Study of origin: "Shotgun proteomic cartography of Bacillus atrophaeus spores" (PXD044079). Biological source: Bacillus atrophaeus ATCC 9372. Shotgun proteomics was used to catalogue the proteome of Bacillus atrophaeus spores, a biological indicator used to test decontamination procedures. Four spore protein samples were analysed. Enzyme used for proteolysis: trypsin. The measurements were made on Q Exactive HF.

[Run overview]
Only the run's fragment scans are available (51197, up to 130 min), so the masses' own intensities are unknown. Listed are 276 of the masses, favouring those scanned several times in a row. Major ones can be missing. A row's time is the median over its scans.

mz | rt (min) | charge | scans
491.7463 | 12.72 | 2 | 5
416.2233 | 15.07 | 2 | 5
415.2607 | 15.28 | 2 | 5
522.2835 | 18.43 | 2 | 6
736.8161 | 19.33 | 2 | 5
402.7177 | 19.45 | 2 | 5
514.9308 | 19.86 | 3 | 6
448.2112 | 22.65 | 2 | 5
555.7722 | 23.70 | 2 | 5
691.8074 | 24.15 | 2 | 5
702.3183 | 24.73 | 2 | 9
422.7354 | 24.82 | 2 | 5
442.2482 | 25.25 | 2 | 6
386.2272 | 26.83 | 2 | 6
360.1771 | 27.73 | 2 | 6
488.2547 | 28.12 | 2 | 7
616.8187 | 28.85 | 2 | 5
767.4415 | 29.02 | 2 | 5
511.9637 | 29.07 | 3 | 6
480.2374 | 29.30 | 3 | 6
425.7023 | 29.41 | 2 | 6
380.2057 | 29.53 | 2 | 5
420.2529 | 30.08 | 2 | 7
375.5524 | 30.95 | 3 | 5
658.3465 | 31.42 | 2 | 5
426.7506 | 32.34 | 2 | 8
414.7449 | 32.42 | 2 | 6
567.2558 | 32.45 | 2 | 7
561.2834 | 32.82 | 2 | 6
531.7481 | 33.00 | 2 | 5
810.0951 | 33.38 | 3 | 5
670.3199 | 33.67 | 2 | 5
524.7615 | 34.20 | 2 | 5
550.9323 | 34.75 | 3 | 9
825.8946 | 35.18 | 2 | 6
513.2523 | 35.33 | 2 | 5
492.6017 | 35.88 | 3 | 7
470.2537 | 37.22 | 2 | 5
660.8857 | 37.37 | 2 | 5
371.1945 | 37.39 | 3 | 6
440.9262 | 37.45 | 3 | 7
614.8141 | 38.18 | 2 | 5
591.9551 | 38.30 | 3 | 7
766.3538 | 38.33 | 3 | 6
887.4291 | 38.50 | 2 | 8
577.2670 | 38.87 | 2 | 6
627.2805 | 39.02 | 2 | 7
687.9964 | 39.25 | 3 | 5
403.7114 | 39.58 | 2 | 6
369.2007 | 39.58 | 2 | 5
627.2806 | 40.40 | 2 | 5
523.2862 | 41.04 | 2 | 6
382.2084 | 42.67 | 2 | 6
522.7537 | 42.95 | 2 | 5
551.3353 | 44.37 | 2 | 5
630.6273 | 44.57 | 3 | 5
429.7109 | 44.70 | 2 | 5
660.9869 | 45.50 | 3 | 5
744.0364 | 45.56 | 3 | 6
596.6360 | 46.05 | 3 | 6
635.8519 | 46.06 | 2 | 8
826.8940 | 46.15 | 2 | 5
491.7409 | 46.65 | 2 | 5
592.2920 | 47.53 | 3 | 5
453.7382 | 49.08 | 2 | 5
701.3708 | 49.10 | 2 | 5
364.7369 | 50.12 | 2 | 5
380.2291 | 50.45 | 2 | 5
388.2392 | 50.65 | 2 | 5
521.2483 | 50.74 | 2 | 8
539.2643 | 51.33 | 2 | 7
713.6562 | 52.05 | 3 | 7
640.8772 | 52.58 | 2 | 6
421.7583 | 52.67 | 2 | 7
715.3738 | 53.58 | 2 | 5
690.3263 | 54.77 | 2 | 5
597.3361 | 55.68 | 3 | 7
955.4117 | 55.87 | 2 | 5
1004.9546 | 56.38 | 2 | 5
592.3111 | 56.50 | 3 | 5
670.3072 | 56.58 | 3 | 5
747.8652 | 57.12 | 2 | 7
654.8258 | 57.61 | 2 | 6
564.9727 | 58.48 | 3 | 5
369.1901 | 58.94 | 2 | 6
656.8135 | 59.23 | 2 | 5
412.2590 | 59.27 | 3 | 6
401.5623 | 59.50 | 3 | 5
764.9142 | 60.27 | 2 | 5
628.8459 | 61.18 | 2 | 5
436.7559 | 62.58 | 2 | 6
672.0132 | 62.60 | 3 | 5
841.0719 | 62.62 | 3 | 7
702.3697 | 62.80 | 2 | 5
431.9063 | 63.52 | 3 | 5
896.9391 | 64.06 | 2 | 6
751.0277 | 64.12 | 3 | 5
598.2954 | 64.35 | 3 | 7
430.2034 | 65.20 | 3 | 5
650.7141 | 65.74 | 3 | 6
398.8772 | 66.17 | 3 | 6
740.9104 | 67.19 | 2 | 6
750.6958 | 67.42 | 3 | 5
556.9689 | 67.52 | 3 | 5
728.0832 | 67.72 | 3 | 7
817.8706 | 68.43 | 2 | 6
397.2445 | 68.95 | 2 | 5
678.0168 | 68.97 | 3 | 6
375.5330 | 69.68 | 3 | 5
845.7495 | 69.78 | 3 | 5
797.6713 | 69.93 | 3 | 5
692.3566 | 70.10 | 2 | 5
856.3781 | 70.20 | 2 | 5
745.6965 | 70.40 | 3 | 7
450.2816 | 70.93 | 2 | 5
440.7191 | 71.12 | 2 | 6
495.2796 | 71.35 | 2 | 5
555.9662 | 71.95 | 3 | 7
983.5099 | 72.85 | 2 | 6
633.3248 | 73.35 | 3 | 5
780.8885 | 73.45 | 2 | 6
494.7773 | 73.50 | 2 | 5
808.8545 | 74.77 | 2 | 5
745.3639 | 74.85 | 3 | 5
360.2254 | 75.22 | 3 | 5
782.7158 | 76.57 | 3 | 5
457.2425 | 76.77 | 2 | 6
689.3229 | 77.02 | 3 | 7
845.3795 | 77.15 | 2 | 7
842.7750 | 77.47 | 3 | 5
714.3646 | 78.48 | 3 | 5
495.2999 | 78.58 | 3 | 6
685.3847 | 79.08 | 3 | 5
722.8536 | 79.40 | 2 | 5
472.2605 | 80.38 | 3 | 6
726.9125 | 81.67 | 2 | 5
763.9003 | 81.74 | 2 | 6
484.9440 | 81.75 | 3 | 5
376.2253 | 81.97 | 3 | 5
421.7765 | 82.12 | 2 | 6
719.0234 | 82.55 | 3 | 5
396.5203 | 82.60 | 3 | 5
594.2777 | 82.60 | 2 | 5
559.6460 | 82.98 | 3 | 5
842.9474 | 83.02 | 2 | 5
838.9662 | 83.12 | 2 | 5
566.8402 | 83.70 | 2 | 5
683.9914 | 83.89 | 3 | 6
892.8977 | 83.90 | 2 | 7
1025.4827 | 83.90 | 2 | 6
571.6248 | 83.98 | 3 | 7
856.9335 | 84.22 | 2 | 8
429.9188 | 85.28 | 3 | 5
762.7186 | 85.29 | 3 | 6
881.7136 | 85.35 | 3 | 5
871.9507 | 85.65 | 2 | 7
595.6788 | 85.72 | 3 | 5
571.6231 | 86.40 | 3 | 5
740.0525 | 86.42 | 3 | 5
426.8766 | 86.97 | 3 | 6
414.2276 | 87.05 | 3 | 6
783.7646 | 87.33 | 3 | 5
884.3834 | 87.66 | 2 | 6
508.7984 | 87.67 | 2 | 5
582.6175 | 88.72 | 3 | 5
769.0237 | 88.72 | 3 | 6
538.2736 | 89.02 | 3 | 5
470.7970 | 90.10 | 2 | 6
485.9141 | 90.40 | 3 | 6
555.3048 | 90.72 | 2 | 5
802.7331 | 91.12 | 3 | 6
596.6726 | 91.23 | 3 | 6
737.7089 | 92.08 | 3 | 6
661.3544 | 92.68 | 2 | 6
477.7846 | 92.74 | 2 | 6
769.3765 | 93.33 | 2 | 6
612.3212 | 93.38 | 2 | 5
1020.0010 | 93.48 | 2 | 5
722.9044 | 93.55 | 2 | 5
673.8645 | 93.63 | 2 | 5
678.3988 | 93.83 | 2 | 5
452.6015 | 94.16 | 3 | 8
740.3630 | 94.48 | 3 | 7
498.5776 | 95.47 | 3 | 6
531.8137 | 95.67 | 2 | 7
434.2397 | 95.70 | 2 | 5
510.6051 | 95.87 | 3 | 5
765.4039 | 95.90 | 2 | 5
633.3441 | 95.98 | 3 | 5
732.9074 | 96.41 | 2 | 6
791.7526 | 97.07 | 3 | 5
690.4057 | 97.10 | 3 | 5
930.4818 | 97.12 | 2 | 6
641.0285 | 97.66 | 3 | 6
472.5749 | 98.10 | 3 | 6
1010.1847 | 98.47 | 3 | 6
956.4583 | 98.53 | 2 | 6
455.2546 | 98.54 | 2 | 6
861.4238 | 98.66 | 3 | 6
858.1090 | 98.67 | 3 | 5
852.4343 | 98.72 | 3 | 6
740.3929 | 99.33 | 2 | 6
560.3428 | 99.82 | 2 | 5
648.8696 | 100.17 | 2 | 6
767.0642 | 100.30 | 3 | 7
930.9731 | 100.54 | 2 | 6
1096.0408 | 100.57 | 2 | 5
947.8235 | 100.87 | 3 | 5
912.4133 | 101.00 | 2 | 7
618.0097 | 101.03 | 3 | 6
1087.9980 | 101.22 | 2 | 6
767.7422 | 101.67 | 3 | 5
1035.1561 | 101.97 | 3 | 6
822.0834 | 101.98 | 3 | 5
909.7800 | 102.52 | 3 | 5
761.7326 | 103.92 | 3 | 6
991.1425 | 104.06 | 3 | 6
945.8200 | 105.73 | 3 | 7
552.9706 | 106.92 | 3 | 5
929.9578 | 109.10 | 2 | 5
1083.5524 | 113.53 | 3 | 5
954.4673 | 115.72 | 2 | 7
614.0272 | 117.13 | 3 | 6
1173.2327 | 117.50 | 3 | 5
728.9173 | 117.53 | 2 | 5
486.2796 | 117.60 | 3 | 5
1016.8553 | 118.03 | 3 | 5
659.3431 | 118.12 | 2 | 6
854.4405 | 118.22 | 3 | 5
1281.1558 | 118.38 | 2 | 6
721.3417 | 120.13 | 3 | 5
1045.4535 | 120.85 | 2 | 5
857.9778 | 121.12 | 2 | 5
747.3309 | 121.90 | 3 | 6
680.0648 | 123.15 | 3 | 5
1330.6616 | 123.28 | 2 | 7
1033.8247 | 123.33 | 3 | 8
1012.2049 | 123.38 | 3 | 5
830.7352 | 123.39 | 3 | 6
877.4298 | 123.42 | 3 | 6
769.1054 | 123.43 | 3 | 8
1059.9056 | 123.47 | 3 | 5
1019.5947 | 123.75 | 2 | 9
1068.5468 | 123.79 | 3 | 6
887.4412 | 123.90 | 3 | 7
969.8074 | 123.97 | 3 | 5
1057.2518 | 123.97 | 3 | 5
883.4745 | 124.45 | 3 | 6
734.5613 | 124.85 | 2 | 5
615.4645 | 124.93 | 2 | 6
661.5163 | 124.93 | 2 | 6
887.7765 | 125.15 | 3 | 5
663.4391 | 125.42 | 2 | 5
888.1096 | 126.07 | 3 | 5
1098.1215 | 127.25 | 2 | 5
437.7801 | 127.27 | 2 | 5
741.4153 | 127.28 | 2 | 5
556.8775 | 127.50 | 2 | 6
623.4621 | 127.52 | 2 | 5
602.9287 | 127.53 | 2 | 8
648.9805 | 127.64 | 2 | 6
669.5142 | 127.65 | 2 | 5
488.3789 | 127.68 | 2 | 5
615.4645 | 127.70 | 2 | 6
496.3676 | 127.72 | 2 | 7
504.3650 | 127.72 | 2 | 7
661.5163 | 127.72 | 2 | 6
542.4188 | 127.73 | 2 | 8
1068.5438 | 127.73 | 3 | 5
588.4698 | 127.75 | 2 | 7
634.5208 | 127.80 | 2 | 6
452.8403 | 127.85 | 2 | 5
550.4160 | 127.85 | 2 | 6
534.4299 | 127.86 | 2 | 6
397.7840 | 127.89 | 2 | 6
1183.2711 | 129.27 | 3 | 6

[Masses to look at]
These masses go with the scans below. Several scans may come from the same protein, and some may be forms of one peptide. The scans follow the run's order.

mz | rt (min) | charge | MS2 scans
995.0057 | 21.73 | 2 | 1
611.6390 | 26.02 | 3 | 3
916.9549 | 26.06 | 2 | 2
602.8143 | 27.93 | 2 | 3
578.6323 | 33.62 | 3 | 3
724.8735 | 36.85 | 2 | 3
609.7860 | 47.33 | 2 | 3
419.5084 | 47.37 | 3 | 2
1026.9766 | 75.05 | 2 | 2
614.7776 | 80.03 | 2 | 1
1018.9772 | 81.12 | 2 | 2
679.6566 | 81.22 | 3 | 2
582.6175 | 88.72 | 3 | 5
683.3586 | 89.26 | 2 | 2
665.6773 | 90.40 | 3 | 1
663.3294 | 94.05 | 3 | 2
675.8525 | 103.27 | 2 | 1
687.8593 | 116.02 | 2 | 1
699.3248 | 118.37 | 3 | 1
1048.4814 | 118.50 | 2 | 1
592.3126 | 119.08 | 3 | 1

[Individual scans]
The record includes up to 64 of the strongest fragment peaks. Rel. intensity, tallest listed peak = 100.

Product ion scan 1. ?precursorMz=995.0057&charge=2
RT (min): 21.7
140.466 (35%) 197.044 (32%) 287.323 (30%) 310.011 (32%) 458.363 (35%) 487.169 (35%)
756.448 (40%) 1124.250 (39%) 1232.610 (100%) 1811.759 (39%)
Peak labels:
m/z 756.448: y6
m/z 1232.610: y10
Proposed sequence: ENQEKKPYTDQPDIKR
Probability: 60%
From: Processing protease (BATR1942_06235, A0ABM5LWW2), if the peptide is right

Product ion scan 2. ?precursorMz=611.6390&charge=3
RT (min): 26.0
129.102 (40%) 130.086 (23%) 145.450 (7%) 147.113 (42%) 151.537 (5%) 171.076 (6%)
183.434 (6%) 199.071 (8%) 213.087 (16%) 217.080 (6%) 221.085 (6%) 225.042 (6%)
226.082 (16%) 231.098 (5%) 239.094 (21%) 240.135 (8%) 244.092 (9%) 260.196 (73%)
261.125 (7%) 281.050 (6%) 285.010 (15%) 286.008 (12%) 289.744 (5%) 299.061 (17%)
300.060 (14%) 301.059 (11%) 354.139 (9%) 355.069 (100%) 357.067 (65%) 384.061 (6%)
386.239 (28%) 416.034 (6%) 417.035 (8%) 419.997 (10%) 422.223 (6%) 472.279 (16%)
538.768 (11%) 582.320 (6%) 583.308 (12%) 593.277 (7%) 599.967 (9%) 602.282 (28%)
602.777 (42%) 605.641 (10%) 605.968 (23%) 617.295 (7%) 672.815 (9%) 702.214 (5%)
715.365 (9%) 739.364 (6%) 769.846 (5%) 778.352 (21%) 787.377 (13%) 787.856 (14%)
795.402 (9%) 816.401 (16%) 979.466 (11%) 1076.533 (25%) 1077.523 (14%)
Peak labels:
m/z 147.113: y1 +K
m/z 260.196: y2 +I
m/z 472.279: y4 +PD
m/z 715.365: y6 +DQ
m/z 816.401: y7 +T
m/z 979.466: y8 +Y
m/z 1076.533: y9 +P
m/z 538.768: y9(2+)
m/z 795.402: y13(2+)
m/z 244.092: b2 +EN
m/z 617.295: b10(2+)
m/z 129.102: y1-H2O
m/z 130.086: y1-NH3
m/z 582.320: y5-H2O
m/z 583.308: y5-NH3
m/z 226.082: b2-H2O
m/z 354.139: b3-H2O
m/z 739.364: b6-H2O
m/z 672.815: b11-NH3(2+)
m/z 778.352: b13-H2O(2+)
m/z 605.641: parent-H2O(3+)
m/z 605.968: parent-NH3(3+)
m/z 386.239: internal EKK
Proposed sequence: ENQEKKPYTDQPDIK
Probability: 99%
From: Processing protease (BATR1942_06235, A0ABM5LWW2)

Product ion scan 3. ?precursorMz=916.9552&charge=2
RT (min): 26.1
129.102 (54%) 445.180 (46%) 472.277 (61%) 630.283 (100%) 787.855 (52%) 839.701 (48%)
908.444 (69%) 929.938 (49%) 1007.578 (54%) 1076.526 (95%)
Peak labels:
m/z 472.277: y4
m/z 1076.526: y9
m/z 129.102: y1-H2O
m/z 908.444: parent-NH3(2+)
Proposed sequence: ENQEKKPYTDQPDIK
Probability: 60%
From: Processing protease (BATR1942_06235, A0ABM5LWW2), if the peptide is right

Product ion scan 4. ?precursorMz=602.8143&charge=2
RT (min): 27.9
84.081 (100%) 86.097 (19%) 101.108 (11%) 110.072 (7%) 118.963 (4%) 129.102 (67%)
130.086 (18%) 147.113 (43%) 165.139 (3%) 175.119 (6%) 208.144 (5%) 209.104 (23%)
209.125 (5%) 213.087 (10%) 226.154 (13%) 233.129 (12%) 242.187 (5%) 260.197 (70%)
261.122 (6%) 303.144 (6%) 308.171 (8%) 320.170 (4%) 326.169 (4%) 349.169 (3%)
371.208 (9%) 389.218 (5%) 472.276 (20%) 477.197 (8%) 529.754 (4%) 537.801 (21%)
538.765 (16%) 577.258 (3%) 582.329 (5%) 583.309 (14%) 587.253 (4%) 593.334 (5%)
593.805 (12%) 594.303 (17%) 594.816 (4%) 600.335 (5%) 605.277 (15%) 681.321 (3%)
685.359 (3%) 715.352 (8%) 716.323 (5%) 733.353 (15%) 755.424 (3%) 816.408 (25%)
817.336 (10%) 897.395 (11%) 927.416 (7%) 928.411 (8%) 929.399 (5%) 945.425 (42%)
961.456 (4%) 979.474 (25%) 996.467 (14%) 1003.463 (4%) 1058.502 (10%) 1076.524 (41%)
Against scan 2, this peptide measures about 628.28 Da lighter. Shared peaks include scan 2's y1, y2, y4, y7, y8, y9 and y9(2+).
Peak labels:
m/z 147.113: y1 +K
m/z 260.197: y2 +I
m/z 472.276: y4 +PD
m/z 600.335: y5 +Q
m/z 816.408: y7 +TD
m/z 979.474: y8 +Y
m/z 1076.524: y9 +P
m/z 538.765: y9(2+)
m/z 226.154: b2 +KP
m/z 389.218: b3 +Y
m/z 733.353: b6 +TDQ
m/z 945.425: b8 +PD
m/z 1058.502: b9 +I
m/z 529.754: b9(2+)
m/z 129.102: y1-H2O
m/z 130.086: y1-NH3
m/z 242.187: y2-H2O
m/z 582.329: y5-H2O
m/z 583.309: y5-NH3
m/z 961.456: y8-H2O
m/z 208.144: b2-H2O
m/z 209.125: b2-NH3
m/z 371.208: b3-H2O
m/z 716.323: b6-NH3
m/z 927.416: b8-H2O
m/z 928.411: b8-NH3
m/z 101.108: a1
m/z 593.805: parent-H2O(2+)
m/z 594.303: parent-NH3(2+)
m/z 213.087: internal PD
m/z 233.129: internal PY-CO
m/z 261.122: internal PY
m/z 326.169: internal PDI
m/z 477.197: internal PYTD
m/z 84.081: Imm-K-NH3
m/z 86.097: Imm-L/I
Proposed sequence: KPYTDQPDIK
Probability: 99%
From: Processing protease (BATR1942_06235, A0ABM5LWW2)

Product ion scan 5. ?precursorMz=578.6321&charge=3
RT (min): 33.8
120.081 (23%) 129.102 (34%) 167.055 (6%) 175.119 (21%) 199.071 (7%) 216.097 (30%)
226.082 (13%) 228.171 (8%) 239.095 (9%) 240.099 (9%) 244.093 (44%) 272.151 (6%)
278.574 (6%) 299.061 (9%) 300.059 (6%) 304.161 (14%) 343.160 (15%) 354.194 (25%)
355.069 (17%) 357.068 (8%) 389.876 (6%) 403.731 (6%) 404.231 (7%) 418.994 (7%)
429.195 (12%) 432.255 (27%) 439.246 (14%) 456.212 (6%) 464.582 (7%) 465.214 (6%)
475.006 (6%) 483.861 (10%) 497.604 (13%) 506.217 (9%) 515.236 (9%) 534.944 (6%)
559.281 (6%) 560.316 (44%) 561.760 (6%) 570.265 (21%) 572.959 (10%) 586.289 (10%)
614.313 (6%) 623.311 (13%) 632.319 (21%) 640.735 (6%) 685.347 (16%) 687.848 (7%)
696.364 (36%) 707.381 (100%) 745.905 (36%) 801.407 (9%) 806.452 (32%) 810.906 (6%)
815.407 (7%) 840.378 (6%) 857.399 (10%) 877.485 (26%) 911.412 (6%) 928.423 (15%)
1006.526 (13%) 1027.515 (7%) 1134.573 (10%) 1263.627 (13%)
Peak labels:
m/z 175.119: y1 +R
m/z 304.161: y2 +E
m/z 432.255: y3 +K
m/z 560.316: y4 +Q
m/z 707.381: y5 +F
m/z 354.194: y5(2+)
m/z 806.452: y6 +V
m/z 403.731: y6(2+)
m/z 877.485: y7 +A
m/z 439.246: y7(2+)
m/z 1006.526: y8 +E
m/z 1134.573: y9 +Q
m/z 1263.627: y10 +E
m/z 632.319: y10(2+)
m/z 696.364: y11(2+) +K
m/z 464.582: y11(3+)
m/z 745.905: y12(2+) +V
m/z 497.604: y12(3+)
m/z 244.093: b2 +NE
m/z 343.160: b3 +V
m/z 857.399: b7
m/z 429.195: b7(2+)
m/z 928.423: b8 +A
m/z 1027.515: b9 +V
m/z 272.151: y4-NH3(2+)
m/z 559.281: y9-NH3(2+)
m/z 623.311: y10-H2O(2+)
m/z 687.848: y11-NH3(2+)
m/z 801.407: y13-H2O(2+)
m/z 226.082: b2-H2O
m/z 840.378: b7-NH3
m/z 911.412: b8-NH3
m/z 456.212: b8-NH3(2+)
m/z 216.097: a2
m/z 572.959: parent-NH3(3+)
m/z 228.171: internal VK
m/z 404.231: internal FQK
m/z 120.081: Imm-F
Proposed sequence: NEVKEQEAVFQKER
Probability: 99%
From: Processing protease (BATR1942_06235, A0ABM5LWW2)

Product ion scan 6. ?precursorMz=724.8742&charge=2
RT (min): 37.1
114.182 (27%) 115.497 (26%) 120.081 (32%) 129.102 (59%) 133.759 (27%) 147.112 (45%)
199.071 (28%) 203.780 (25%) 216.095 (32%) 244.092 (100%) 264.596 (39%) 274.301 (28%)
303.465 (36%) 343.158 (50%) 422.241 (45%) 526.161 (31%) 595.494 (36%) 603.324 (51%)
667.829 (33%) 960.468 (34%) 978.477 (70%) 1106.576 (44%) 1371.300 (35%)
Against scan 5, this peptide measures about 285.14 Da lighter. Recurring here: scan 5's b2 and b3. Moved by the same mass, divided by the ion's charge: scan 5's y3 to 147.112 (y1 here), y5 to 422.241 (y3 here), y10 to 978.477 (y8 here), y12(2+) to 603.324 (y10(2+) here).
Peak labels:
m/z 147.112: y1 +K
m/z 422.241: y3 +FQ
m/z 978.477: y8
m/z 1106.576: y9 +K
m/z 603.324: y10(2+) +V
m/z 244.092: b2 +NE
m/z 343.158: b3 +V
m/z 129.102: y1-H2O
m/z 960.468: y8-H2O
m/z 216.095: a2
m/z 120.081: Imm-F
Proposed sequence: NEVKEQEAVFQK
Probability: 90%
From: Processing protease (BATR1942_06235, A0ABM5LWW2)

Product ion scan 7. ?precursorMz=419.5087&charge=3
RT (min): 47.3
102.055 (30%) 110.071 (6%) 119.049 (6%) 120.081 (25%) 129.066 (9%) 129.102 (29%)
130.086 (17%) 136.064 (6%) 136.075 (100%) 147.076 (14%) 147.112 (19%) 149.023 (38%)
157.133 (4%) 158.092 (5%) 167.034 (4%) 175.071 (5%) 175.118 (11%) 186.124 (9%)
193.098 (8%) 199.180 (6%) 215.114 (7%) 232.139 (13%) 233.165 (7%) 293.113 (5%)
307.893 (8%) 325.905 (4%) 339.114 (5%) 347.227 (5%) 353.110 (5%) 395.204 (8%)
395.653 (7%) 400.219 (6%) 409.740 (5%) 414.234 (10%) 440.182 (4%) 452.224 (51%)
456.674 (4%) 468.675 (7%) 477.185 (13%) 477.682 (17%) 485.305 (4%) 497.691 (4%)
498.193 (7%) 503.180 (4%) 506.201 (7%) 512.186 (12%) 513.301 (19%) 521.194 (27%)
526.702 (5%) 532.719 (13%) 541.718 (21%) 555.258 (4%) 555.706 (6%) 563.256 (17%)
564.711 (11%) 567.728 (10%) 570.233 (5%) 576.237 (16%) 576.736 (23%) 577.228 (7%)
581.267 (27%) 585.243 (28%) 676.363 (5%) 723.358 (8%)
Peak labels:
m/z 147.112: y1 +K
m/z 506.201: y8(2+)
m/z 541.718: y9(2+) +A
m/z 585.243: y10(2+) +S
m/z 175.071: b2 +SS
m/z 129.102: y1-H2O
m/z 130.086: y1-NH3
m/z 440.182: y7-H2O(2+)
m/z 497.691: y8-NH3(2+)
m/z 532.719: y9-H2O(2+)
m/z 576.237: y10-H2O(2+)
m/z 576.736: y10-NH3(2+)
m/z 147.076: a2
m/z 136.075: Imm-Y
Proposed sequence: SSANYGSLYEK, carrying a calcium ion in place of two protons (+37.947 Da) at an undetermined site
Probability: 30%
From: Processing protease (BATR1942_06235, A0ABM5LWW2), if the peptide is right

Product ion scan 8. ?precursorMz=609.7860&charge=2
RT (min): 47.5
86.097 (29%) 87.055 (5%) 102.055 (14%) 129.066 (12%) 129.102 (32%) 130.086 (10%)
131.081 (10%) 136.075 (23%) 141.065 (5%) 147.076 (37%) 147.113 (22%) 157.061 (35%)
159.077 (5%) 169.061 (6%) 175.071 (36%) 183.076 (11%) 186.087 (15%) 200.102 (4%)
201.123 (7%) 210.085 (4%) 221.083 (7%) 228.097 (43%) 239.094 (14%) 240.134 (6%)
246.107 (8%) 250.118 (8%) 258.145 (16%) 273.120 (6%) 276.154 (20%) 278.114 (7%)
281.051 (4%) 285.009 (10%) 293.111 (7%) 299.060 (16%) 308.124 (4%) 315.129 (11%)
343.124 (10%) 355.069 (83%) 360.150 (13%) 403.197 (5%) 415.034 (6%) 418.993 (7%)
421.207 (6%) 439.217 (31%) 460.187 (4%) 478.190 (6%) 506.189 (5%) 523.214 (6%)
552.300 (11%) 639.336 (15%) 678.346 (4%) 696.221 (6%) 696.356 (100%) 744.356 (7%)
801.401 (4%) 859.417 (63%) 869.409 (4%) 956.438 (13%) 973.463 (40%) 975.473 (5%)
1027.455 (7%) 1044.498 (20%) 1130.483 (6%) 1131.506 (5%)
Peak labels:
m/z 147.113: y1 +K
m/z 276.154: y2 +E
m/z 439.217: y3 +Y
m/z 552.300: y4 +L
m/z 639.336: y5 +S
m/z 696.356: y6 +G
m/z 859.417: y7 +Y
m/z 973.463: y8 +N
m/z 1044.498: y9 +A
m/z 175.071: b2 +SS
m/z 246.107: b3 +A
m/z 360.150: b4 +N
m/z 523.214: b5 +Y
m/z 129.102: y1-H2O
m/z 130.086: y1-NH3
m/z 258.145: y2-H2O
m/z 421.207: y3-H2O
m/z 678.346: y6-H2O
m/z 956.438: y8-NH3
m/z 157.061: b2-H2O
m/z 228.097: b3-H2O
m/z 343.124: b4-NH3
m/z 506.189: b5-NH3
m/z 147.076: a2
m/z 131.081: internal SA-CO
m/z 141.065: internal SA-H2O
m/z 159.077: internal SA
m/z 186.087: internal AN
m/z 201.123: internal SL
m/z 250.118: internal NY-CO
m/z 273.120: internal SAN
m/z 278.114: internal NY
m/z 293.111: internal YE
m/z 308.124: internal YGS
m/z 86.097: Imm-L/I
m/z 87.055: Imm-N
m/z 102.055: Imm-E
m/z 136.075: Imm-Y
Proposed sequence: SSANYGSLYEK
Probability: 99%
From: Processing protease (BATR1942_06235, A0ABM5LWW2)

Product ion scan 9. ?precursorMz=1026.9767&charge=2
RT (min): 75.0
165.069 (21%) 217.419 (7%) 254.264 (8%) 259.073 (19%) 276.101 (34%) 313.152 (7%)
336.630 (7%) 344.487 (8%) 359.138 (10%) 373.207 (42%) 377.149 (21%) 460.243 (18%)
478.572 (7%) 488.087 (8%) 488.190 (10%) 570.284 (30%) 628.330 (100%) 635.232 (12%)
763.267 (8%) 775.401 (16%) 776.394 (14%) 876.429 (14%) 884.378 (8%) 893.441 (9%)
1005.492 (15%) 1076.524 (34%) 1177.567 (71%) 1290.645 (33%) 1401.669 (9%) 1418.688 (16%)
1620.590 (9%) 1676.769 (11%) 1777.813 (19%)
Peak labels:
m/z 373.207: y3 +PEK
m/z 460.243: y4 +S
m/z 628.330: y6 +PA
m/z 775.401: y7 +F
m/z 876.429: y8 +T
m/z 1005.492: y9 +E
m/z 1076.524: y10 +A
m/z 1177.567: y11 +T
m/z 1290.645: y12 +L
m/z 1676.769: y15 +EEQ
m/z 276.101: b2 +M[+15.9949]Q
m/z 377.149: b3 +T
m/z 635.232: b5 +EE
m/z 1777.813: b16
m/z 1401.669: y13-NH3
m/z 259.073: b2-NH3
m/z 313.152: b3-CH4SO
m/z 359.138: b3-H2O
m/z 488.190: b4-H2O
Proposed sequence: M[+15.9949]QTEEQLTAETFPASPEK
Probability: 99%
From: Cytochrome c oxidase, subunit III (BATR1942_05230, A0ABN3Z823)

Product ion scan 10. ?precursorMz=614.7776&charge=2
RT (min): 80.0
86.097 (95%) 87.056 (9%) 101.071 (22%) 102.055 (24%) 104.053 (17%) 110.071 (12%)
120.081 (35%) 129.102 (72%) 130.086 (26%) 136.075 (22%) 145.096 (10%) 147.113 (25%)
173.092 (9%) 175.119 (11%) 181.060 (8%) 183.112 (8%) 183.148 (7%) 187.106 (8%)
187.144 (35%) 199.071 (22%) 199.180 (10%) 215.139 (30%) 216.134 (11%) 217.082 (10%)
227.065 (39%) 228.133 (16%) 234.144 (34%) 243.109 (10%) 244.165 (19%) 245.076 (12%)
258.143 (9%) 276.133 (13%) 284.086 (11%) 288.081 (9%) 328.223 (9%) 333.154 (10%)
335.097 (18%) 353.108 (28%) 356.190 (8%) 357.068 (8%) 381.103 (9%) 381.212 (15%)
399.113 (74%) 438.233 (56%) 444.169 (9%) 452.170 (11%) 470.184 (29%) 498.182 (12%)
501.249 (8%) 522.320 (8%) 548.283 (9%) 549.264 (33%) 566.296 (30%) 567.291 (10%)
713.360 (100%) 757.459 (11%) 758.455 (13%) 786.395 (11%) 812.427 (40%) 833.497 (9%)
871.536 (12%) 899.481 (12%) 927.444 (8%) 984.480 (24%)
Peak labels:
m/z 147.113: y1 +K
m/z 234.144: y2 +S
m/z 381.212: y3 +F
m/z 438.233: y4 +G
m/z 566.296: y5 +Q
m/z 713.360: y6 +F
m/z 812.427: y7 +V
m/z 984.480: y9 +GD
m/z 245.076: b2 +ED
m/z 129.102: y1-H2O
m/z 130.086: y1-NH3
m/z 216.134: y2-H2O
m/z 548.283: y5-H2O
m/z 549.264: y5-NH3
m/z 227.065: b2-H2O
m/z 284.086: b3-H2O
m/z 399.113: b4-H2O
m/z 498.182: b5-H2O
m/z 102.055: a1
m/z 217.082: a2
m/z 276.133: internal FQ
m/z 288.081: internal DGD
m/z 333.154: internal FQG
m/z 101.071: Imm-Q
m/z 120.081: Imm-F
Proposed sequence: EDGDVFQGFSK
Probability: 99%
From: Processing protease (BATR1942_06235, A0ABM5LWW2)

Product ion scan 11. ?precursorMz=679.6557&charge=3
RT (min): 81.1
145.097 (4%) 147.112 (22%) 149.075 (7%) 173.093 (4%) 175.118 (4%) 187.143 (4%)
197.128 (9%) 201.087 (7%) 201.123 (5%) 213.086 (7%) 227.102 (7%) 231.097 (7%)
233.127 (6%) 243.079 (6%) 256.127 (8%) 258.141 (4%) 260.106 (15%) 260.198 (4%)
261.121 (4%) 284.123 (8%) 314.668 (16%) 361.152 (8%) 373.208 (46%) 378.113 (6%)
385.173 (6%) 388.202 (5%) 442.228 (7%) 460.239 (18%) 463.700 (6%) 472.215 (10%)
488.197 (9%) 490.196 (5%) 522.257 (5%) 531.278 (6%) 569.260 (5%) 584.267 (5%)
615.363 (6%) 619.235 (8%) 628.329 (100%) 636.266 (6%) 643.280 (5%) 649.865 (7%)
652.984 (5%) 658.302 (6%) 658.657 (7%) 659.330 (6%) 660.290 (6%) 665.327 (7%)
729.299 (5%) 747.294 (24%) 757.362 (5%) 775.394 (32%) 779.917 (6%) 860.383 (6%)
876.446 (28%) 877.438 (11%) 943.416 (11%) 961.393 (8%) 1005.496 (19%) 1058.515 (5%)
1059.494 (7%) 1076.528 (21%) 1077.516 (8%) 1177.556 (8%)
Compared with scan 9, the neutral mass is about 15.99 Da lighter. The peaks in common include that scan's y3, y4, y6, y7, y8, y9, y10 and y11. Moved by the same mass: scan 9's b2 to 260.106, b3 to 361.152, b5 to 619.235.
Peak labels:
m/z 147.112: y1 +K
m/z 373.208: y3 +PE
m/z 460.239: y4 +S
m/z 531.278: y5 +A
m/z 628.329: y6 +P
m/z 314.668: y6(2+)
m/z 775.394: y7 +F
m/z 388.202: y7(2+)
m/z 876.446: y8 +T
m/z 1005.496: y9 +E
m/z 1076.528: y10 +A
m/z 1177.556: y11 +T
m/z 260.106: b2 +MQ
m/z 361.152: b3 +T
m/z 490.196: b4 +E
m/z 619.235: b5 +E
m/z 747.294: b6 +Q
m/z 860.383: b7 +L
m/z 258.141: y2-H2O
m/z 442.228: y4-H2O
m/z 1058.515: y10-H2O
m/z 1059.494: y10-NH3
m/z 243.079: b2-NH3
m/z 943.416: b8-H2O
m/z 145.097: internal TA-CO
m/z 173.093: internal TA
m/z 201.087: internal AE
m/z 213.086: internal TE-H2O
m/z 227.102: internal PE
m/z 231.097: internal TE
m/z 256.127: internal PAS
m/z 385.173: internal ASPE
m/z 488.197: internal QTEE
Proposed sequence: MQTEEQLTAETFPASPEK
Probability: 99%
From: Cytochrome c oxidase, subunit III (BATR1942_05230, A0ABN3Z823)

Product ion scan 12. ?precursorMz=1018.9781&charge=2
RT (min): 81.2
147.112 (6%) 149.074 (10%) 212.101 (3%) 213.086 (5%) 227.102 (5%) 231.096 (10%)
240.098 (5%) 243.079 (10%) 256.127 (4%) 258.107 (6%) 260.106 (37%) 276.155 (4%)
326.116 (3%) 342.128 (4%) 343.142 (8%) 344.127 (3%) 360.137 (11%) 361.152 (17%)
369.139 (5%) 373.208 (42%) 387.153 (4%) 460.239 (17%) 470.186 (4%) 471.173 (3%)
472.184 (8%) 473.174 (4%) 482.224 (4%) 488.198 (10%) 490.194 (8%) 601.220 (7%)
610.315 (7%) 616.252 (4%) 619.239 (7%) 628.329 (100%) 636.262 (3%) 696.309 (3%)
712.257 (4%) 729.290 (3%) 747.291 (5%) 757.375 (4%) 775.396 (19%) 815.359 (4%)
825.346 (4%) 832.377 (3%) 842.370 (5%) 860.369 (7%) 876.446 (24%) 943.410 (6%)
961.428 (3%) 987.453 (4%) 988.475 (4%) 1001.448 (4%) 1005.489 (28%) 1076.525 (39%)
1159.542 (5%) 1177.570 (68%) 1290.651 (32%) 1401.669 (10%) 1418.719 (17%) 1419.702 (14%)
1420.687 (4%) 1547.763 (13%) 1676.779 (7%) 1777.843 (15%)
The same neutral mass as scan 11, in a different charge state and at about the same time. The peaks in common include scan 11's y3, y4, y6, y7, y8, y9, y10 and y11.
Peak labels:
m/z 147.112: y1 +K
m/z 276.155: y2 +E
m/z 373.208: y3 +P
m/z 460.239: y4 +S
m/z 628.329: y6 +PA
m/z 775.396: y7 +F
m/z 876.446: y8 +T
m/z 1005.489: y9 +E
m/z 1076.525: y10 +A
m/z 1177.570: y11 +T
m/z 1290.651: y12 +L
m/z 1418.719: y13 +Q
m/z 1547.763: y14 +E
m/z 1676.779: y15 +E
m/z 1777.843: y16 +T
m/z 260.106: b2 +MQ
m/z 361.152: b3 +T
m/z 490.194: b4 +E
m/z 619.239: b5 +E
m/z 747.291: b6 +Q
m/z 860.369: b7 +L
m/z 961.428: b8 +T
m/z 610.315: y6-H2O
m/z 1401.669: y13-NH3
m/z 243.079: b2-NH3
m/z 343.142: b3-H2O
m/z 344.127: b3-NH3
m/z 472.184: b4-H2O
m/z 473.174: b4-NH3
m/z 601.220: b5-H2O
m/z 729.290: b6-H2O
m/z 842.370: b7-H2O
m/z 943.410: b8-H2O
m/z 213.086: internal TE-H2O
m/z 227.102: internal PE
m/z 231.096: internal TE
m/z 240.098: internal EQ-H2O
m/z 256.127: internal PAS
m/z 258.107: internal EQ
m/z 342.128: internal TEE-H2O
m/z 360.137: internal TEE
m/z 482.224: internal PASPE
m/z 488.198: internal QTEE
Proposed sequence: MQTEEQLTAETFPASPEK
Probability: 99%
From: Cytochrome c oxidase, subunit III (BATR1942_05230, A0ABN3Z823)

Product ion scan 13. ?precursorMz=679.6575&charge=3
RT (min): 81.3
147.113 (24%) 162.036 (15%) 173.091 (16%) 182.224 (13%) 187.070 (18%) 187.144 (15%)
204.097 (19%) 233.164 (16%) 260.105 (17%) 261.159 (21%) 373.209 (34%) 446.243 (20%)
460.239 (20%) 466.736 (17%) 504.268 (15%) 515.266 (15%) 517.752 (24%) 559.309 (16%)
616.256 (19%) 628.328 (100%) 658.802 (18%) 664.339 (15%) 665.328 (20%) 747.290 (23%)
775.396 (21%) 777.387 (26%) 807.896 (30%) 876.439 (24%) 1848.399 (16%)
The same precursor as scan 11 and at about the same time. Shared peaks include that scan's b2, b6, y1, y3, y4, y6, y7 and y8.
Peak labels:
m/z 147.113: y1 +K
m/z 373.209: y3 +PE
m/z 460.239: y4 +S
m/z 628.328: y6 +PA
m/z 775.396: y7 +F
m/z 876.439: y8 +T
m/z 260.105: b2 +MQ
m/z 747.290: b6
m/z 173.091: internal TA
Proposed sequence: MQTEEQLTAETFPASPEK
Probability: 90%
From: Cytochrome c oxidase, subunit III (BATR1942_05230, A0ABN3Z823)

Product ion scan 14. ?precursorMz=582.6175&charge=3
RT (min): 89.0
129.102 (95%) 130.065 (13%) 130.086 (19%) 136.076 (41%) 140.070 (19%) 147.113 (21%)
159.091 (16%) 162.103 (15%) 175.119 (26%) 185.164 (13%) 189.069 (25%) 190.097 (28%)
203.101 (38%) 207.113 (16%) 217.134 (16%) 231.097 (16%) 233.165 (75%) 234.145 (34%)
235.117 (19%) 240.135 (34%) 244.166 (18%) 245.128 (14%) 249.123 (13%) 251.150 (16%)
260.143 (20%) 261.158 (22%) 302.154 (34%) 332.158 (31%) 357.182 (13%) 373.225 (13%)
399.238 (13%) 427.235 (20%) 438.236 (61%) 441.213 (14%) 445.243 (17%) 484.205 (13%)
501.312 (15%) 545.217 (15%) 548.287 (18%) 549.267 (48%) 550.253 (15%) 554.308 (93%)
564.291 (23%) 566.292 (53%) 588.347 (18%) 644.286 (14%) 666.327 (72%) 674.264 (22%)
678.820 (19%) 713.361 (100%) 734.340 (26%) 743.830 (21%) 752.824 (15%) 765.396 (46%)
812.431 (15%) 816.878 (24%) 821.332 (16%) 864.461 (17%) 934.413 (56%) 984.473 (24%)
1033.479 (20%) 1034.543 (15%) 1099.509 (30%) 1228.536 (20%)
Compared with scan 10, the neutral mass is about 517.29 Da heavier. The peaks in common include that scan's y1, y2, y4, y5, y6, y7 and y9.
Peak labels:
m/z 147.113: y1 +K
m/z 234.145: y2 +S
m/z 438.236: y4 +GF
m/z 566.292: y5 +Q
m/z 713.361: y6 +F
m/z 357.182: y6(2+)
m/z 812.431: y7 +V
m/z 984.473: y9 +GD
m/z 1099.509: y10 +D
m/z 550.253: y10(2+)
m/z 1228.536: y11 +E
m/z 678.820: y12(2+) +K
m/z 816.878: y14(2+) +FE
m/z 261.158: b2 +LF
m/z 934.413: b8
m/z 1033.479: b9 +V
m/z 129.102: y1-H2O
m/z 130.086: y1-NH3
m/z 548.287: y5-H2O
m/z 549.267: y5-NH3
m/z 734.340: y13-H2O(2+)
m/z 233.165: a2
Proposed sequence: LFEKEDGDVFQGFSK
Probability: 99%
From: Processing protease (BATR1942_06235, A0ABM5LWW2)

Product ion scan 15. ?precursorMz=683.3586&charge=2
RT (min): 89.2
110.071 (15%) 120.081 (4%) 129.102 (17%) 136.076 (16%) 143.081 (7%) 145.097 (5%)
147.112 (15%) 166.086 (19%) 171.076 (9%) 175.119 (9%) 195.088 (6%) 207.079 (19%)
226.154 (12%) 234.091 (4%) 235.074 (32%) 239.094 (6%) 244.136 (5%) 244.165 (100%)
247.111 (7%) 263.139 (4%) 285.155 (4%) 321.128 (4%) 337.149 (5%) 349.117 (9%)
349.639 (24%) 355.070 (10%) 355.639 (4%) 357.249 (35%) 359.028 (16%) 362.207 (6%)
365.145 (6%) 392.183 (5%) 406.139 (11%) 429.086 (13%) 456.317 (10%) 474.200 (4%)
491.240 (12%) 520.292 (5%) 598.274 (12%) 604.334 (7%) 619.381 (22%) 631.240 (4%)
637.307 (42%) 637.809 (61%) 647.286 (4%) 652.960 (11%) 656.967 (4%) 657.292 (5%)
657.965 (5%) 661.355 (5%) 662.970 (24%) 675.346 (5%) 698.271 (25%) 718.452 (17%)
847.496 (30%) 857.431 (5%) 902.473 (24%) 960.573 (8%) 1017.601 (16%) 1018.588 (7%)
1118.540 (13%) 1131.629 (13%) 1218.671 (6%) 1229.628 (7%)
Peak labels:
m/z 147.112: y1 +K
m/z 244.165: y2 +P
m/z 357.249: y3 +L
m/z 456.317: y4 +V
m/z 619.381: y5 +Y
m/z 718.452: y6 +V
m/z 847.496: y7 +E
m/z 960.573: y8 +L
m/z 1017.601: y9 +G
m/z 1131.629: y10 +N
m/z 1218.671: y11 +S
m/z 235.074: b2 +M[+15.9949]S
m/z 349.117: b3 +N
m/z 406.139: b4 +G
m/z 129.102: y1-H2O
m/z 226.154: y2-H2O
m/z 171.076: b2-CH4SO
m/z 631.240: b6-NH3
m/z 207.079: a2
m/z 263.139: internal VY
m/z 285.155: internal NGL
m/z 362.207: internal VYV
m/z 392.183: internal EVY
m/z 136.076: Imm-Y
Proposed sequence: M[+15.9949]SNGLEVYVLPK
Probability: 99%
From: Processing protease (BATR1942_06235, A0ABM5LWW2)

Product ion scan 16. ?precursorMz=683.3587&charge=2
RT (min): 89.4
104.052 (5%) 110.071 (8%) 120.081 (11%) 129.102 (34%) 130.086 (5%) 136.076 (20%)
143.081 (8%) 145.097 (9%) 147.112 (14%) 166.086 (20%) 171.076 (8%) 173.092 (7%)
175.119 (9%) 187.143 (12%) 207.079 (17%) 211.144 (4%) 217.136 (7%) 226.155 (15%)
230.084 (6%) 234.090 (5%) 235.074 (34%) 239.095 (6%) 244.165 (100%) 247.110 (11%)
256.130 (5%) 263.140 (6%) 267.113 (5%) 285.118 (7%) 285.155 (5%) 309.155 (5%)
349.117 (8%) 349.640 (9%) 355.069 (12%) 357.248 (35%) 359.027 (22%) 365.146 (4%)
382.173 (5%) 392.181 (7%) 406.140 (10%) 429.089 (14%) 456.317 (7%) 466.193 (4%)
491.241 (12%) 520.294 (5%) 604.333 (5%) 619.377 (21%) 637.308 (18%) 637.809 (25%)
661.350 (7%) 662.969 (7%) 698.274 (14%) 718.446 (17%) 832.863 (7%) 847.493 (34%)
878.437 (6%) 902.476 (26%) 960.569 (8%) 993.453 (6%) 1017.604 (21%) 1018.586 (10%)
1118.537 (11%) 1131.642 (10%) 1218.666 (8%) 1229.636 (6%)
The same precursor as scan 15 and at about the same time. Shared peaks include scan 15's y4, y5, y6, y7, y8, y9, y10 and y11.
Peak labels:
m/z 147.112: y1 +K
m/z 244.165: y2 +P
m/z 357.248: y3 +L
m/z 456.317: y4 +V
m/z 619.377: y5 +Y
m/z 718.446: y6 +V
m/z 847.493: y7 +E
m/z 960.569: y8 +L
m/z 1017.604: y9 +G
m/z 1131.642: y10 +N
m/z 1218.666: y11 +S
m/z 235.074: b2 +M[+15.9949]S
m/z 349.117: b3 +N
m/z 406.140: b4 +G
m/z 129.102: y1-H2O
m/z 130.086: y1-NH3
m/z 226.155: y2-H2O
m/z 171.076: b2-CH4SO
m/z 285.118: b3-CH4SO
m/z 207.079: a2
m/z 211.144: internal LP
m/z 263.140: internal VY
m/z 285.155: internal NGL
m/z 392.181: internal EVY
m/z 104.052: Imm-M
m/z 136.076: Imm-Y
Proposed sequence: M[+15.9949]SNGLEVYVLPK
Probability: 99%
From: Processing protease (BATR1942_06235, A0ABM5LWW2)

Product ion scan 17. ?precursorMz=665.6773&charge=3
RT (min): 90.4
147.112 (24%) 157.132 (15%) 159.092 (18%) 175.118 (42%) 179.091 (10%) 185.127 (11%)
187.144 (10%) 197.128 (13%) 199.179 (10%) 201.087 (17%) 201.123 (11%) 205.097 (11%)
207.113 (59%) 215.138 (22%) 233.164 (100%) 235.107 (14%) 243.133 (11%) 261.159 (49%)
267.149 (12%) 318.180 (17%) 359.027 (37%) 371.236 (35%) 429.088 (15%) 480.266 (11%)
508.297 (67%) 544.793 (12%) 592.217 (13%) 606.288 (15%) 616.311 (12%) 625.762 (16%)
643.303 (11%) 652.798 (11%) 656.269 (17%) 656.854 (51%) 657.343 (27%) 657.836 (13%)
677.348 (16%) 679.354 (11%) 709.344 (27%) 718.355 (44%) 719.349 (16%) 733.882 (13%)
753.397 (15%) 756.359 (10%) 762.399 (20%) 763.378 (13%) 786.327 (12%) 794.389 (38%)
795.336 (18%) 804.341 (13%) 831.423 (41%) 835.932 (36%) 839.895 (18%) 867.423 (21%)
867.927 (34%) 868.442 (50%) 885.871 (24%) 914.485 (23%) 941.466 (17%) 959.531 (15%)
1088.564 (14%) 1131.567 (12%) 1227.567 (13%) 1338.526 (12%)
Peak labels:
m/z 175.118: y1 +R
m/z 371.236: y3 +PV
m/z 508.297: y4 +H
m/z 914.485: y7 +YKD
m/z 652.798: y10(2+) +ENM[+15.9949]
m/z 709.344: y11(2+) +I
m/z 794.389: y13(2+) +GL
m/z 867.927: y14(2+) +F
m/z 941.466: y15(2+) +F
m/z 261.159: b2 +LF
m/z 606.288: y5-NH3
m/z 677.348: y11-CH4SO(2+)
m/z 762.399: y13-CH4SO(2+)
m/z 835.932: y14-CH4SO(2+)
m/z 1227.567: b10-NH3
m/z 233.164: a2
m/z 318.180: internal FGL
Proposed sequence: LFFGLIENM[+15.9949]YKDHPVR
Probability: 99%
From: Processing protease (BATR1942_06235, A0ABM5LWW2)

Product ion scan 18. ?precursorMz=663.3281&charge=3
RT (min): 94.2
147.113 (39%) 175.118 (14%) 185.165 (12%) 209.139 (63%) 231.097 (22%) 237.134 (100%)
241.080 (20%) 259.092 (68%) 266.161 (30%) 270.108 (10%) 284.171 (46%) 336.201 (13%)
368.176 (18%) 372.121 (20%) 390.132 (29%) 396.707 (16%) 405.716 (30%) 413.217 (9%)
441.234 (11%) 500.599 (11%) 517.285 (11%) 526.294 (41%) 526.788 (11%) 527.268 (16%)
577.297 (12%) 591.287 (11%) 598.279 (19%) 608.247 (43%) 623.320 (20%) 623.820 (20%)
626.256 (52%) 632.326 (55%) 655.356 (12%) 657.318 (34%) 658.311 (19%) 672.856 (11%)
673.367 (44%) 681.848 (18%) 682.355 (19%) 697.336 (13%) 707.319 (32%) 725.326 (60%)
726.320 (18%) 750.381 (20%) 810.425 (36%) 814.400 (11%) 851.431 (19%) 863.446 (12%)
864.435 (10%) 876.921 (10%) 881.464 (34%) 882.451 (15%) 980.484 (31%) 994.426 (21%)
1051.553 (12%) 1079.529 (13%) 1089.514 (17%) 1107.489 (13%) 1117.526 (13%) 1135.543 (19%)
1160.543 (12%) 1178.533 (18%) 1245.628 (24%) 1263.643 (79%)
Peak labels:
m/z 147.113: y1 +K
m/z 284.171: y2 +H
m/z 413.217: y3 +E
m/z 526.294: y4 +L
m/z 673.367: y5 +F
m/z 810.425: y6 +H
m/z 405.716: y6(2+)
m/z 881.464: y7 +A
m/z 441.234: y7(2+)
m/z 1051.553: y9 +GI
m/z 1263.643: y11 +PD
m/z 632.326: y11(2+)
m/z 750.381: y13(2+) +HV
m/z 577.297: y15(3+) +MV
m/z 259.092: b2 +EE
m/z 390.132: b3 +M
m/z 626.256: b5 +VH
m/z 725.326: b6 +V
m/z 994.426: b9 +PDG
m/z 1178.533: b11 +IA
m/z 658.311: b12(2+) +H
m/z 266.161: y2-H2O
m/z 655.356: y5-H2O
m/z 396.707: y6-H2O(2+)
m/z 863.446: y7-H2O
m/z 864.435: y7-NH3
m/z 517.285: y9-H2O(2+)
m/z 1245.628: y11-H2O
m/z 623.320: y11-H2O(2+)
m/z 623.820: y11-NH3(2+)
m/z 672.856: y12-H2O(2+)
m/z 241.080: b2-H2O
m/z 372.121: b3-H2O
m/z 608.247: b5-H2O
m/z 707.319: b6-H2O
m/z 1089.514: b10-H2O
m/z 1160.543: b11-H2O
m/z 231.097: a2
m/z 697.336: a6
m/z 657.318: parent-H2O(3+)
m/z 209.139: internal VH-CO
m/z 237.134: internal VH
m/z 270.108: internal PDG
m/z 336.201: internal VHV
m/z 368.176: internal MVH
m/z 591.287: internal PDGIAH
Proposed sequence: EEMVHVPDGIAHFLEHK
Probability: 99%
From: Processing protease (BATR1942_06235, A0ABM5LWW2)

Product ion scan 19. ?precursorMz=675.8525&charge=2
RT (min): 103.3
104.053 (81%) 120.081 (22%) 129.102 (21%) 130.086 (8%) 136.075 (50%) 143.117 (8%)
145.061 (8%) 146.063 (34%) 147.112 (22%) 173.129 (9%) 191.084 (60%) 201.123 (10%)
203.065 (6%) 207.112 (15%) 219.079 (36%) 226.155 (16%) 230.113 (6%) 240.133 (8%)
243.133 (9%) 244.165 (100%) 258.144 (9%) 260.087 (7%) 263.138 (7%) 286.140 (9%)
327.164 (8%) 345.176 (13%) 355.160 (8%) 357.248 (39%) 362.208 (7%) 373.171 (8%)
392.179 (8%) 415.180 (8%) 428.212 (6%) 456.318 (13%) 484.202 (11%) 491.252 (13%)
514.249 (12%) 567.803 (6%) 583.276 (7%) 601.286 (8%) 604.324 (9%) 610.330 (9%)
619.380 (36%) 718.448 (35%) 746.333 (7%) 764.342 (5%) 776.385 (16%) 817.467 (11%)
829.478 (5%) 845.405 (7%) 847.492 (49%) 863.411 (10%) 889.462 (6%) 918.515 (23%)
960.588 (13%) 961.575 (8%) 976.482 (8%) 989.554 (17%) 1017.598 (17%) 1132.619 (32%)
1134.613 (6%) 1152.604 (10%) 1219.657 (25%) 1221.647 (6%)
Relative to scan 15, this peptide measures about 15.01 Da lighter. Shared peaks include scan 15's y1, y2, y3, y4, y5, y6, y7 and y9.
Peak labels:
m/z 147.112: y1 +K
m/z 244.165: y2 +P
m/z 357.248: y3 +L
m/z 456.318: y4 +V
m/z 619.380: y5 +Y
m/z 718.448: y6 +V
m/z 847.492: y7 +E
m/z 1017.598: y9 +GL
m/z 1132.619: y10 +N[+0.9840]
m/z 1219.657: y11 +S
m/z 610.330: y11(2+)
m/z 219.079: b2 +MS
m/z 129.102: y1-H2O
m/z 130.086: y1-NH3
m/z 226.155: y2-H2O
m/z 829.478: y7-H2O
m/z 191.084: a2
m/z 203.065: internal SN[+0.9840]
m/z 243.133: internal LE
m/z 260.087: internal SN[+0.9840]G
m/z 263.138: internal VY
m/z 286.140: internal N[+0.9840]GL
m/z 362.208: internal VYV
m/z 373.171: internal SN[+0.9840]GL
m/z 392.179: internal EVY
m/z 415.180: internal N[+0.9840]GLE
m/z 491.252: internal EVYV
m/z 104.053: Imm-M
m/z 136.075: Imm-Y
Proposed sequence: MSN[+0.9840]GLEVYVLPK
Probability: 99%
From: Processing protease (BATR1942_06235, A0ABM5LWW2)

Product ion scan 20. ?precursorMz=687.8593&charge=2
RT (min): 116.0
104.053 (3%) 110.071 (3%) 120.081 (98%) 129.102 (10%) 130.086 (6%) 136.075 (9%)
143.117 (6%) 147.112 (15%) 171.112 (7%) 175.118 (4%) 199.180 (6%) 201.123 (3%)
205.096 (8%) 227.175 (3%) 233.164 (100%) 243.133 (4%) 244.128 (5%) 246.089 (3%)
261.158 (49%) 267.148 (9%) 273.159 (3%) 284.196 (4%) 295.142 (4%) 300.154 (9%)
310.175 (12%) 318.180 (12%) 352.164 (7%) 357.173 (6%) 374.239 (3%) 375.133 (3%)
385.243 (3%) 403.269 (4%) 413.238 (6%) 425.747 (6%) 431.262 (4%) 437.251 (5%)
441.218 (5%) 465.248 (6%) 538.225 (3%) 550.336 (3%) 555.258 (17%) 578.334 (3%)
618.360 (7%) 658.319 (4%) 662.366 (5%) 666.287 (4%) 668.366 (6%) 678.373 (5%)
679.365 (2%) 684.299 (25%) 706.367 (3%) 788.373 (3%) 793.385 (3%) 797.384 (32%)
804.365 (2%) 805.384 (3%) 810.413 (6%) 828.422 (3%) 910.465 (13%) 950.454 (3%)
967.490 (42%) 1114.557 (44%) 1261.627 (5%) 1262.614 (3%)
Peak labels:
m/z 147.112: y1 +K
m/z 310.175: y2 +Y
m/z 441.218: y3 +M
m/z 555.258: y4 +N
m/z 684.299: y5 +E
m/z 797.384: y6 +I
m/z 910.465: y7 +L
m/z 967.490: y8 +G
m/z 1114.557: y9 +F
m/z 1261.627: y10 +F
m/z 261.158: b2 +LF
m/z 465.248: b4 +FG
m/z 578.334: b5 +L
m/z 129.102: y1-H2O
m/z 130.086: y1-NH3
m/z 666.287: y5-H2O
m/z 950.454: y8-NH3
m/z 233.164: a2
m/z 437.251: a4
m/z 550.336: a5
m/z 143.117: internal GL-CO
m/z 171.112: internal GL
m/z 199.180: internal LI-CO
m/z 205.096: internal FG
m/z 227.175: internal LI
m/z 243.133: internal IE
m/z 246.089: internal NM
m/z 267.148: internal FF-CO
m/z 284.196: internal GLI
m/z 295.142: internal FF
m/z 318.180: internal FGL
m/z 352.164: internal FFG
m/z 357.173: internal IEN
m/z 375.133: internal ENM
m/z 413.238: internal GLIE
m/z 431.262: internal FGLI
m/z 104.053: Imm-M
m/z 120.081: Imm-F
m/z 136.075: Imm-Y
Proposed sequence: LFFGLIENMYK
Probability: 99%
From: Processing protease (BATR1942_06235, A0ABM5LWW2)

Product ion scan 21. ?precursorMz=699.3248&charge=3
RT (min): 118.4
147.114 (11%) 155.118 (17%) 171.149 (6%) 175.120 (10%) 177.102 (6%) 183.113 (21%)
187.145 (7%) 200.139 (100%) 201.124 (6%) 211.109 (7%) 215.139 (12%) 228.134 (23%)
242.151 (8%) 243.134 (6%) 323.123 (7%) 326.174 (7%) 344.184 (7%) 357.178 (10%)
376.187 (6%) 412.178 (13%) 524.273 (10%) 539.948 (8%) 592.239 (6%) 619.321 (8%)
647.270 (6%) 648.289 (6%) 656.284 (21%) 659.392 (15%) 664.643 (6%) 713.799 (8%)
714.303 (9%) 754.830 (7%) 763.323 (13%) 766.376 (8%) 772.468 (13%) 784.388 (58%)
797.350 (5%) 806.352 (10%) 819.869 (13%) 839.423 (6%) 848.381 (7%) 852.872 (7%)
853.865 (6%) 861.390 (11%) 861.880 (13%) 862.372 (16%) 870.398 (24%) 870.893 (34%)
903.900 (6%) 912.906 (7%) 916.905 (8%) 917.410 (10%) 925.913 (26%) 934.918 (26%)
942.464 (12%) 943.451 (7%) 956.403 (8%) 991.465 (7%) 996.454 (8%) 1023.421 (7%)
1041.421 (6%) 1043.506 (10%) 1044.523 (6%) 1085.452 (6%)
Peak labels:
m/z 147.114: y1 +K
m/z 524.273: y4 +FTE
m/z 784.388: y6 +PY
m/z 656.284: y10(2+)
m/z 713.799: y11(2+) +D
m/z 763.323: y12(2+) +V
m/z 819.869: y13(2+) +L
m/z 870.398: y14(2+) +T
m/z 934.918: y15(2+) +E
m/z 991.465: y16(2+) +L
m/z 228.134: b2 +NL
m/z 357.178: b3 +E
m/z 766.376: y6-H2O
m/z 647.270: y10-H2O(2+)
m/z 754.830: y12-NH3(2+)
m/z 861.390: y14-H2O(2+)
m/z 861.880: y14-NH3(2+)
m/z 925.913: y15-H2O(2+)
m/z 211.109: b2-NH3
m/z 200.139: a2
m/z 187.145: internal TL-CO
m/z 215.139: internal TL
m/z 243.134: internal LE
m/z 344.184: internal LET
m/z 714.303: y11(2+)+i
m/z 870.893: y14(2+)+i
Proposed sequence: NLETLVDFVQDPYFTEK with a potassium ion in place of a proton (+37.956 Da) (unlocalised)
Probability: 90%
From: Processing protease (BATR1942_06235, A0ABM5LWW2)

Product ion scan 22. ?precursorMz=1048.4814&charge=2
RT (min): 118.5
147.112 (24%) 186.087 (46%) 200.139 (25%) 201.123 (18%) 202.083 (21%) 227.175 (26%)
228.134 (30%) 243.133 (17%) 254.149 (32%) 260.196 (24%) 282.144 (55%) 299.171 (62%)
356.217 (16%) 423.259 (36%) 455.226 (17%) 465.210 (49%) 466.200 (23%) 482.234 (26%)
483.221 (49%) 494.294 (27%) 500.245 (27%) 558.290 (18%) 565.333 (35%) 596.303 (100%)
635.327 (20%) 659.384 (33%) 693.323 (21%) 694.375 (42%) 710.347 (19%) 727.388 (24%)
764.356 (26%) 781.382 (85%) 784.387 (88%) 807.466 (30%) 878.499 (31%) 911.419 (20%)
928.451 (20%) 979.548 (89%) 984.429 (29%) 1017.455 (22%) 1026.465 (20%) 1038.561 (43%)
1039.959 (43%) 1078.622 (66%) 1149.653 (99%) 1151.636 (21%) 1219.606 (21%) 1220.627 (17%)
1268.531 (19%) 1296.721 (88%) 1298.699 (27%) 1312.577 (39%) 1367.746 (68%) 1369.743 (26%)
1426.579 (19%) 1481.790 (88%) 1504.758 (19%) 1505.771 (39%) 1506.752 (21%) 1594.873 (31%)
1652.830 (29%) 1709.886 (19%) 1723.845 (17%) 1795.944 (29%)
Peak labels: nothing assigned
Proposed sequence: unassigned

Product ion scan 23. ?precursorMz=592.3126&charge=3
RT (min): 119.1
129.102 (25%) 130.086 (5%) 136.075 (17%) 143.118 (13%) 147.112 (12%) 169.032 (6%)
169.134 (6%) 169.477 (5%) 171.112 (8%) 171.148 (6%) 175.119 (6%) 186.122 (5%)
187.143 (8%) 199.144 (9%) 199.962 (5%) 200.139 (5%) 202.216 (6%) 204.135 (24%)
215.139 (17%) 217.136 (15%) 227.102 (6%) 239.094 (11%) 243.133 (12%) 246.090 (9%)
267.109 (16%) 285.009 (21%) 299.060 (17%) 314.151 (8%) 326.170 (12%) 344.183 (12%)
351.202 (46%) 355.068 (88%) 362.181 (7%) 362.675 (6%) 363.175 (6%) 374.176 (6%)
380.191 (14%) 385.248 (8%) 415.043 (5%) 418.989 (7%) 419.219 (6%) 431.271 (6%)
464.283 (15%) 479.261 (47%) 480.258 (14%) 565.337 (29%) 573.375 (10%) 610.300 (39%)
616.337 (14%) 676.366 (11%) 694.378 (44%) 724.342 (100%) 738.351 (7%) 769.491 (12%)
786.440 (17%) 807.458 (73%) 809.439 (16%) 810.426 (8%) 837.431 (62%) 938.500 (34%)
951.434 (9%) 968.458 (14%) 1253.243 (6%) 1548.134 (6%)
Peak labels:
m/z 147.112: y1 +K
m/z 204.135: y2 +G
m/z 351.202: y3 +F
m/z 464.283: y4 +L
m/z 565.337: y5 +T
m/z 694.378: y6 +E
m/z 807.458: y7 +L
m/z 938.500: y8 +M
m/z 267.109: b2 +HE
m/z 380.191: b3 +L
m/z 479.261: b4 +V
m/z 610.300: b5 +M
m/z 724.342: b6 +N
m/z 362.675: b6(2+)
m/z 837.431: b7 +L
m/z 419.219: b7(2+)
m/z 968.458: b8 +M
m/z 129.102: y1-H2O
m/z 130.086: y1-NH3
m/z 186.122: y2-H2O
m/z 676.366: y6-H2O
m/z 810.426: y14-H2O(2+)
m/z 362.181: b3-H2O
m/z 951.434: b8-NH3
m/z 187.143: internal TL-CO
m/z 215.139: internal TL
m/z 243.133: internal EL
m/z 246.090: internal MN
m/z 326.170: internal LET-H2O
m/z 344.183: internal LET
m/z 374.176: internal MLE
Proposed sequence: HELVMNLMLETLFGK
Probability: 99%
From: Processing protease (BATR1942_06235, A0ABM5LWW2)

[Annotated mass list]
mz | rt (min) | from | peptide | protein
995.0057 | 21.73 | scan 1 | ENQEKKPYTDQPDIKR (uncertain) | Processing protease (A0ABM5LWW2), if the peptide is right
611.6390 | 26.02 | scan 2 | ENQEKKPYTDQPDIK | Processing protease (A0ABM5LWW2)
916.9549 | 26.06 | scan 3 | ENQEKKPYTDQPDIK (uncertain) | Processing protease (A0ABM5LWW2), if the peptide is right
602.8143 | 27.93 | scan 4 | KPYTDQPDIK | Processing protease (A0ABM5LWW2)
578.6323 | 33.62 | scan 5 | NEVKEQEAVFQKER | Processing protease (A0ABM5LWW2)
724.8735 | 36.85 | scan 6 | NEVKEQEAVFQK | Processing protease (A0ABM5LWW2)
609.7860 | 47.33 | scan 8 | SSANYGSLYEK | Processing protease (A0ABM5LWW2)
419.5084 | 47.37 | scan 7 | SSANYGSLYEK, carrying a calcium ion in place of two protons (+37.947 Da) at an undetermined site (only a guess) | Processing protease (A0ABM5LWW2), if the peptide is right
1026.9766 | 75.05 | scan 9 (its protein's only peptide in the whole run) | M[+15.9949]QTEEQLTAETFPASPEK | Cytochrome c oxidase, subunit III (A0ABN3Z823) (rests on one peptide)
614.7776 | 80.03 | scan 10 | EDGDVFQGFSK | Processing protease (A0ABM5LWW2)
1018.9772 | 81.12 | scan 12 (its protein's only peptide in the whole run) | MQTEEQLTAETFPASPEK | Cytochrome c oxidase, subunit III (A0ABN3Z823) (rests on one peptide)
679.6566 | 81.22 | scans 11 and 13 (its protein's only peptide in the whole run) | MQTEEQLTAETFPASPEK | Cytochrome c oxidase, subunit III (A0ABN3Z823) (rests on one peptide)
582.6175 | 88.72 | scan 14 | LFEKEDGDVFQGFSK | Processing protease (A0ABM5LWW2)
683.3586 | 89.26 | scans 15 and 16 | M[+15.9949]SNGLEVYVLPK | Processing protease (A0ABM5LWW2)
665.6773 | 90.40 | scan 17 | LFFGLIENM[+15.9949]YKDHPVR | Processing protease (A0ABM5LWW2)
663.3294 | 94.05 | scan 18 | EEMVHVPDGIAHFLEHK | Processing protease (A0ABM5LWW2)
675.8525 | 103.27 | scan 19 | MSN[+0.9840]GLEVYVLPK | Processing protease (A0ABM5LWW2)
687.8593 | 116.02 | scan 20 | LFFGLIENMYK | Processing protease (A0ABM5LWW2)
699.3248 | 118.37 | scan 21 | NLETLVDFVQDPYFTEK with a potassium ion in place of a proton (+37.956 Da) (unlocalised) | Processing protease (A0ABM5LWW2)
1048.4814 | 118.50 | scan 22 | unassigned | -
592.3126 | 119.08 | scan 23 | HELVMNLMLETLFGK | Processing protease (A0ABM5LWW2)

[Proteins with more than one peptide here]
- Scans 2, 4, 5, 6, 8, 10, 14, 15, 16, 17, 18, 19, 20, 21 and 23: 13 peptides of Processing protease (BATR1942_06235, A0ABM5LWW2). These scans cover residues 19-30, 57-88, 115-131, 155-170, 220-234, 236-249 and 279-304 of its 428 residues. Scans 1, 3 and 7 may belong here too.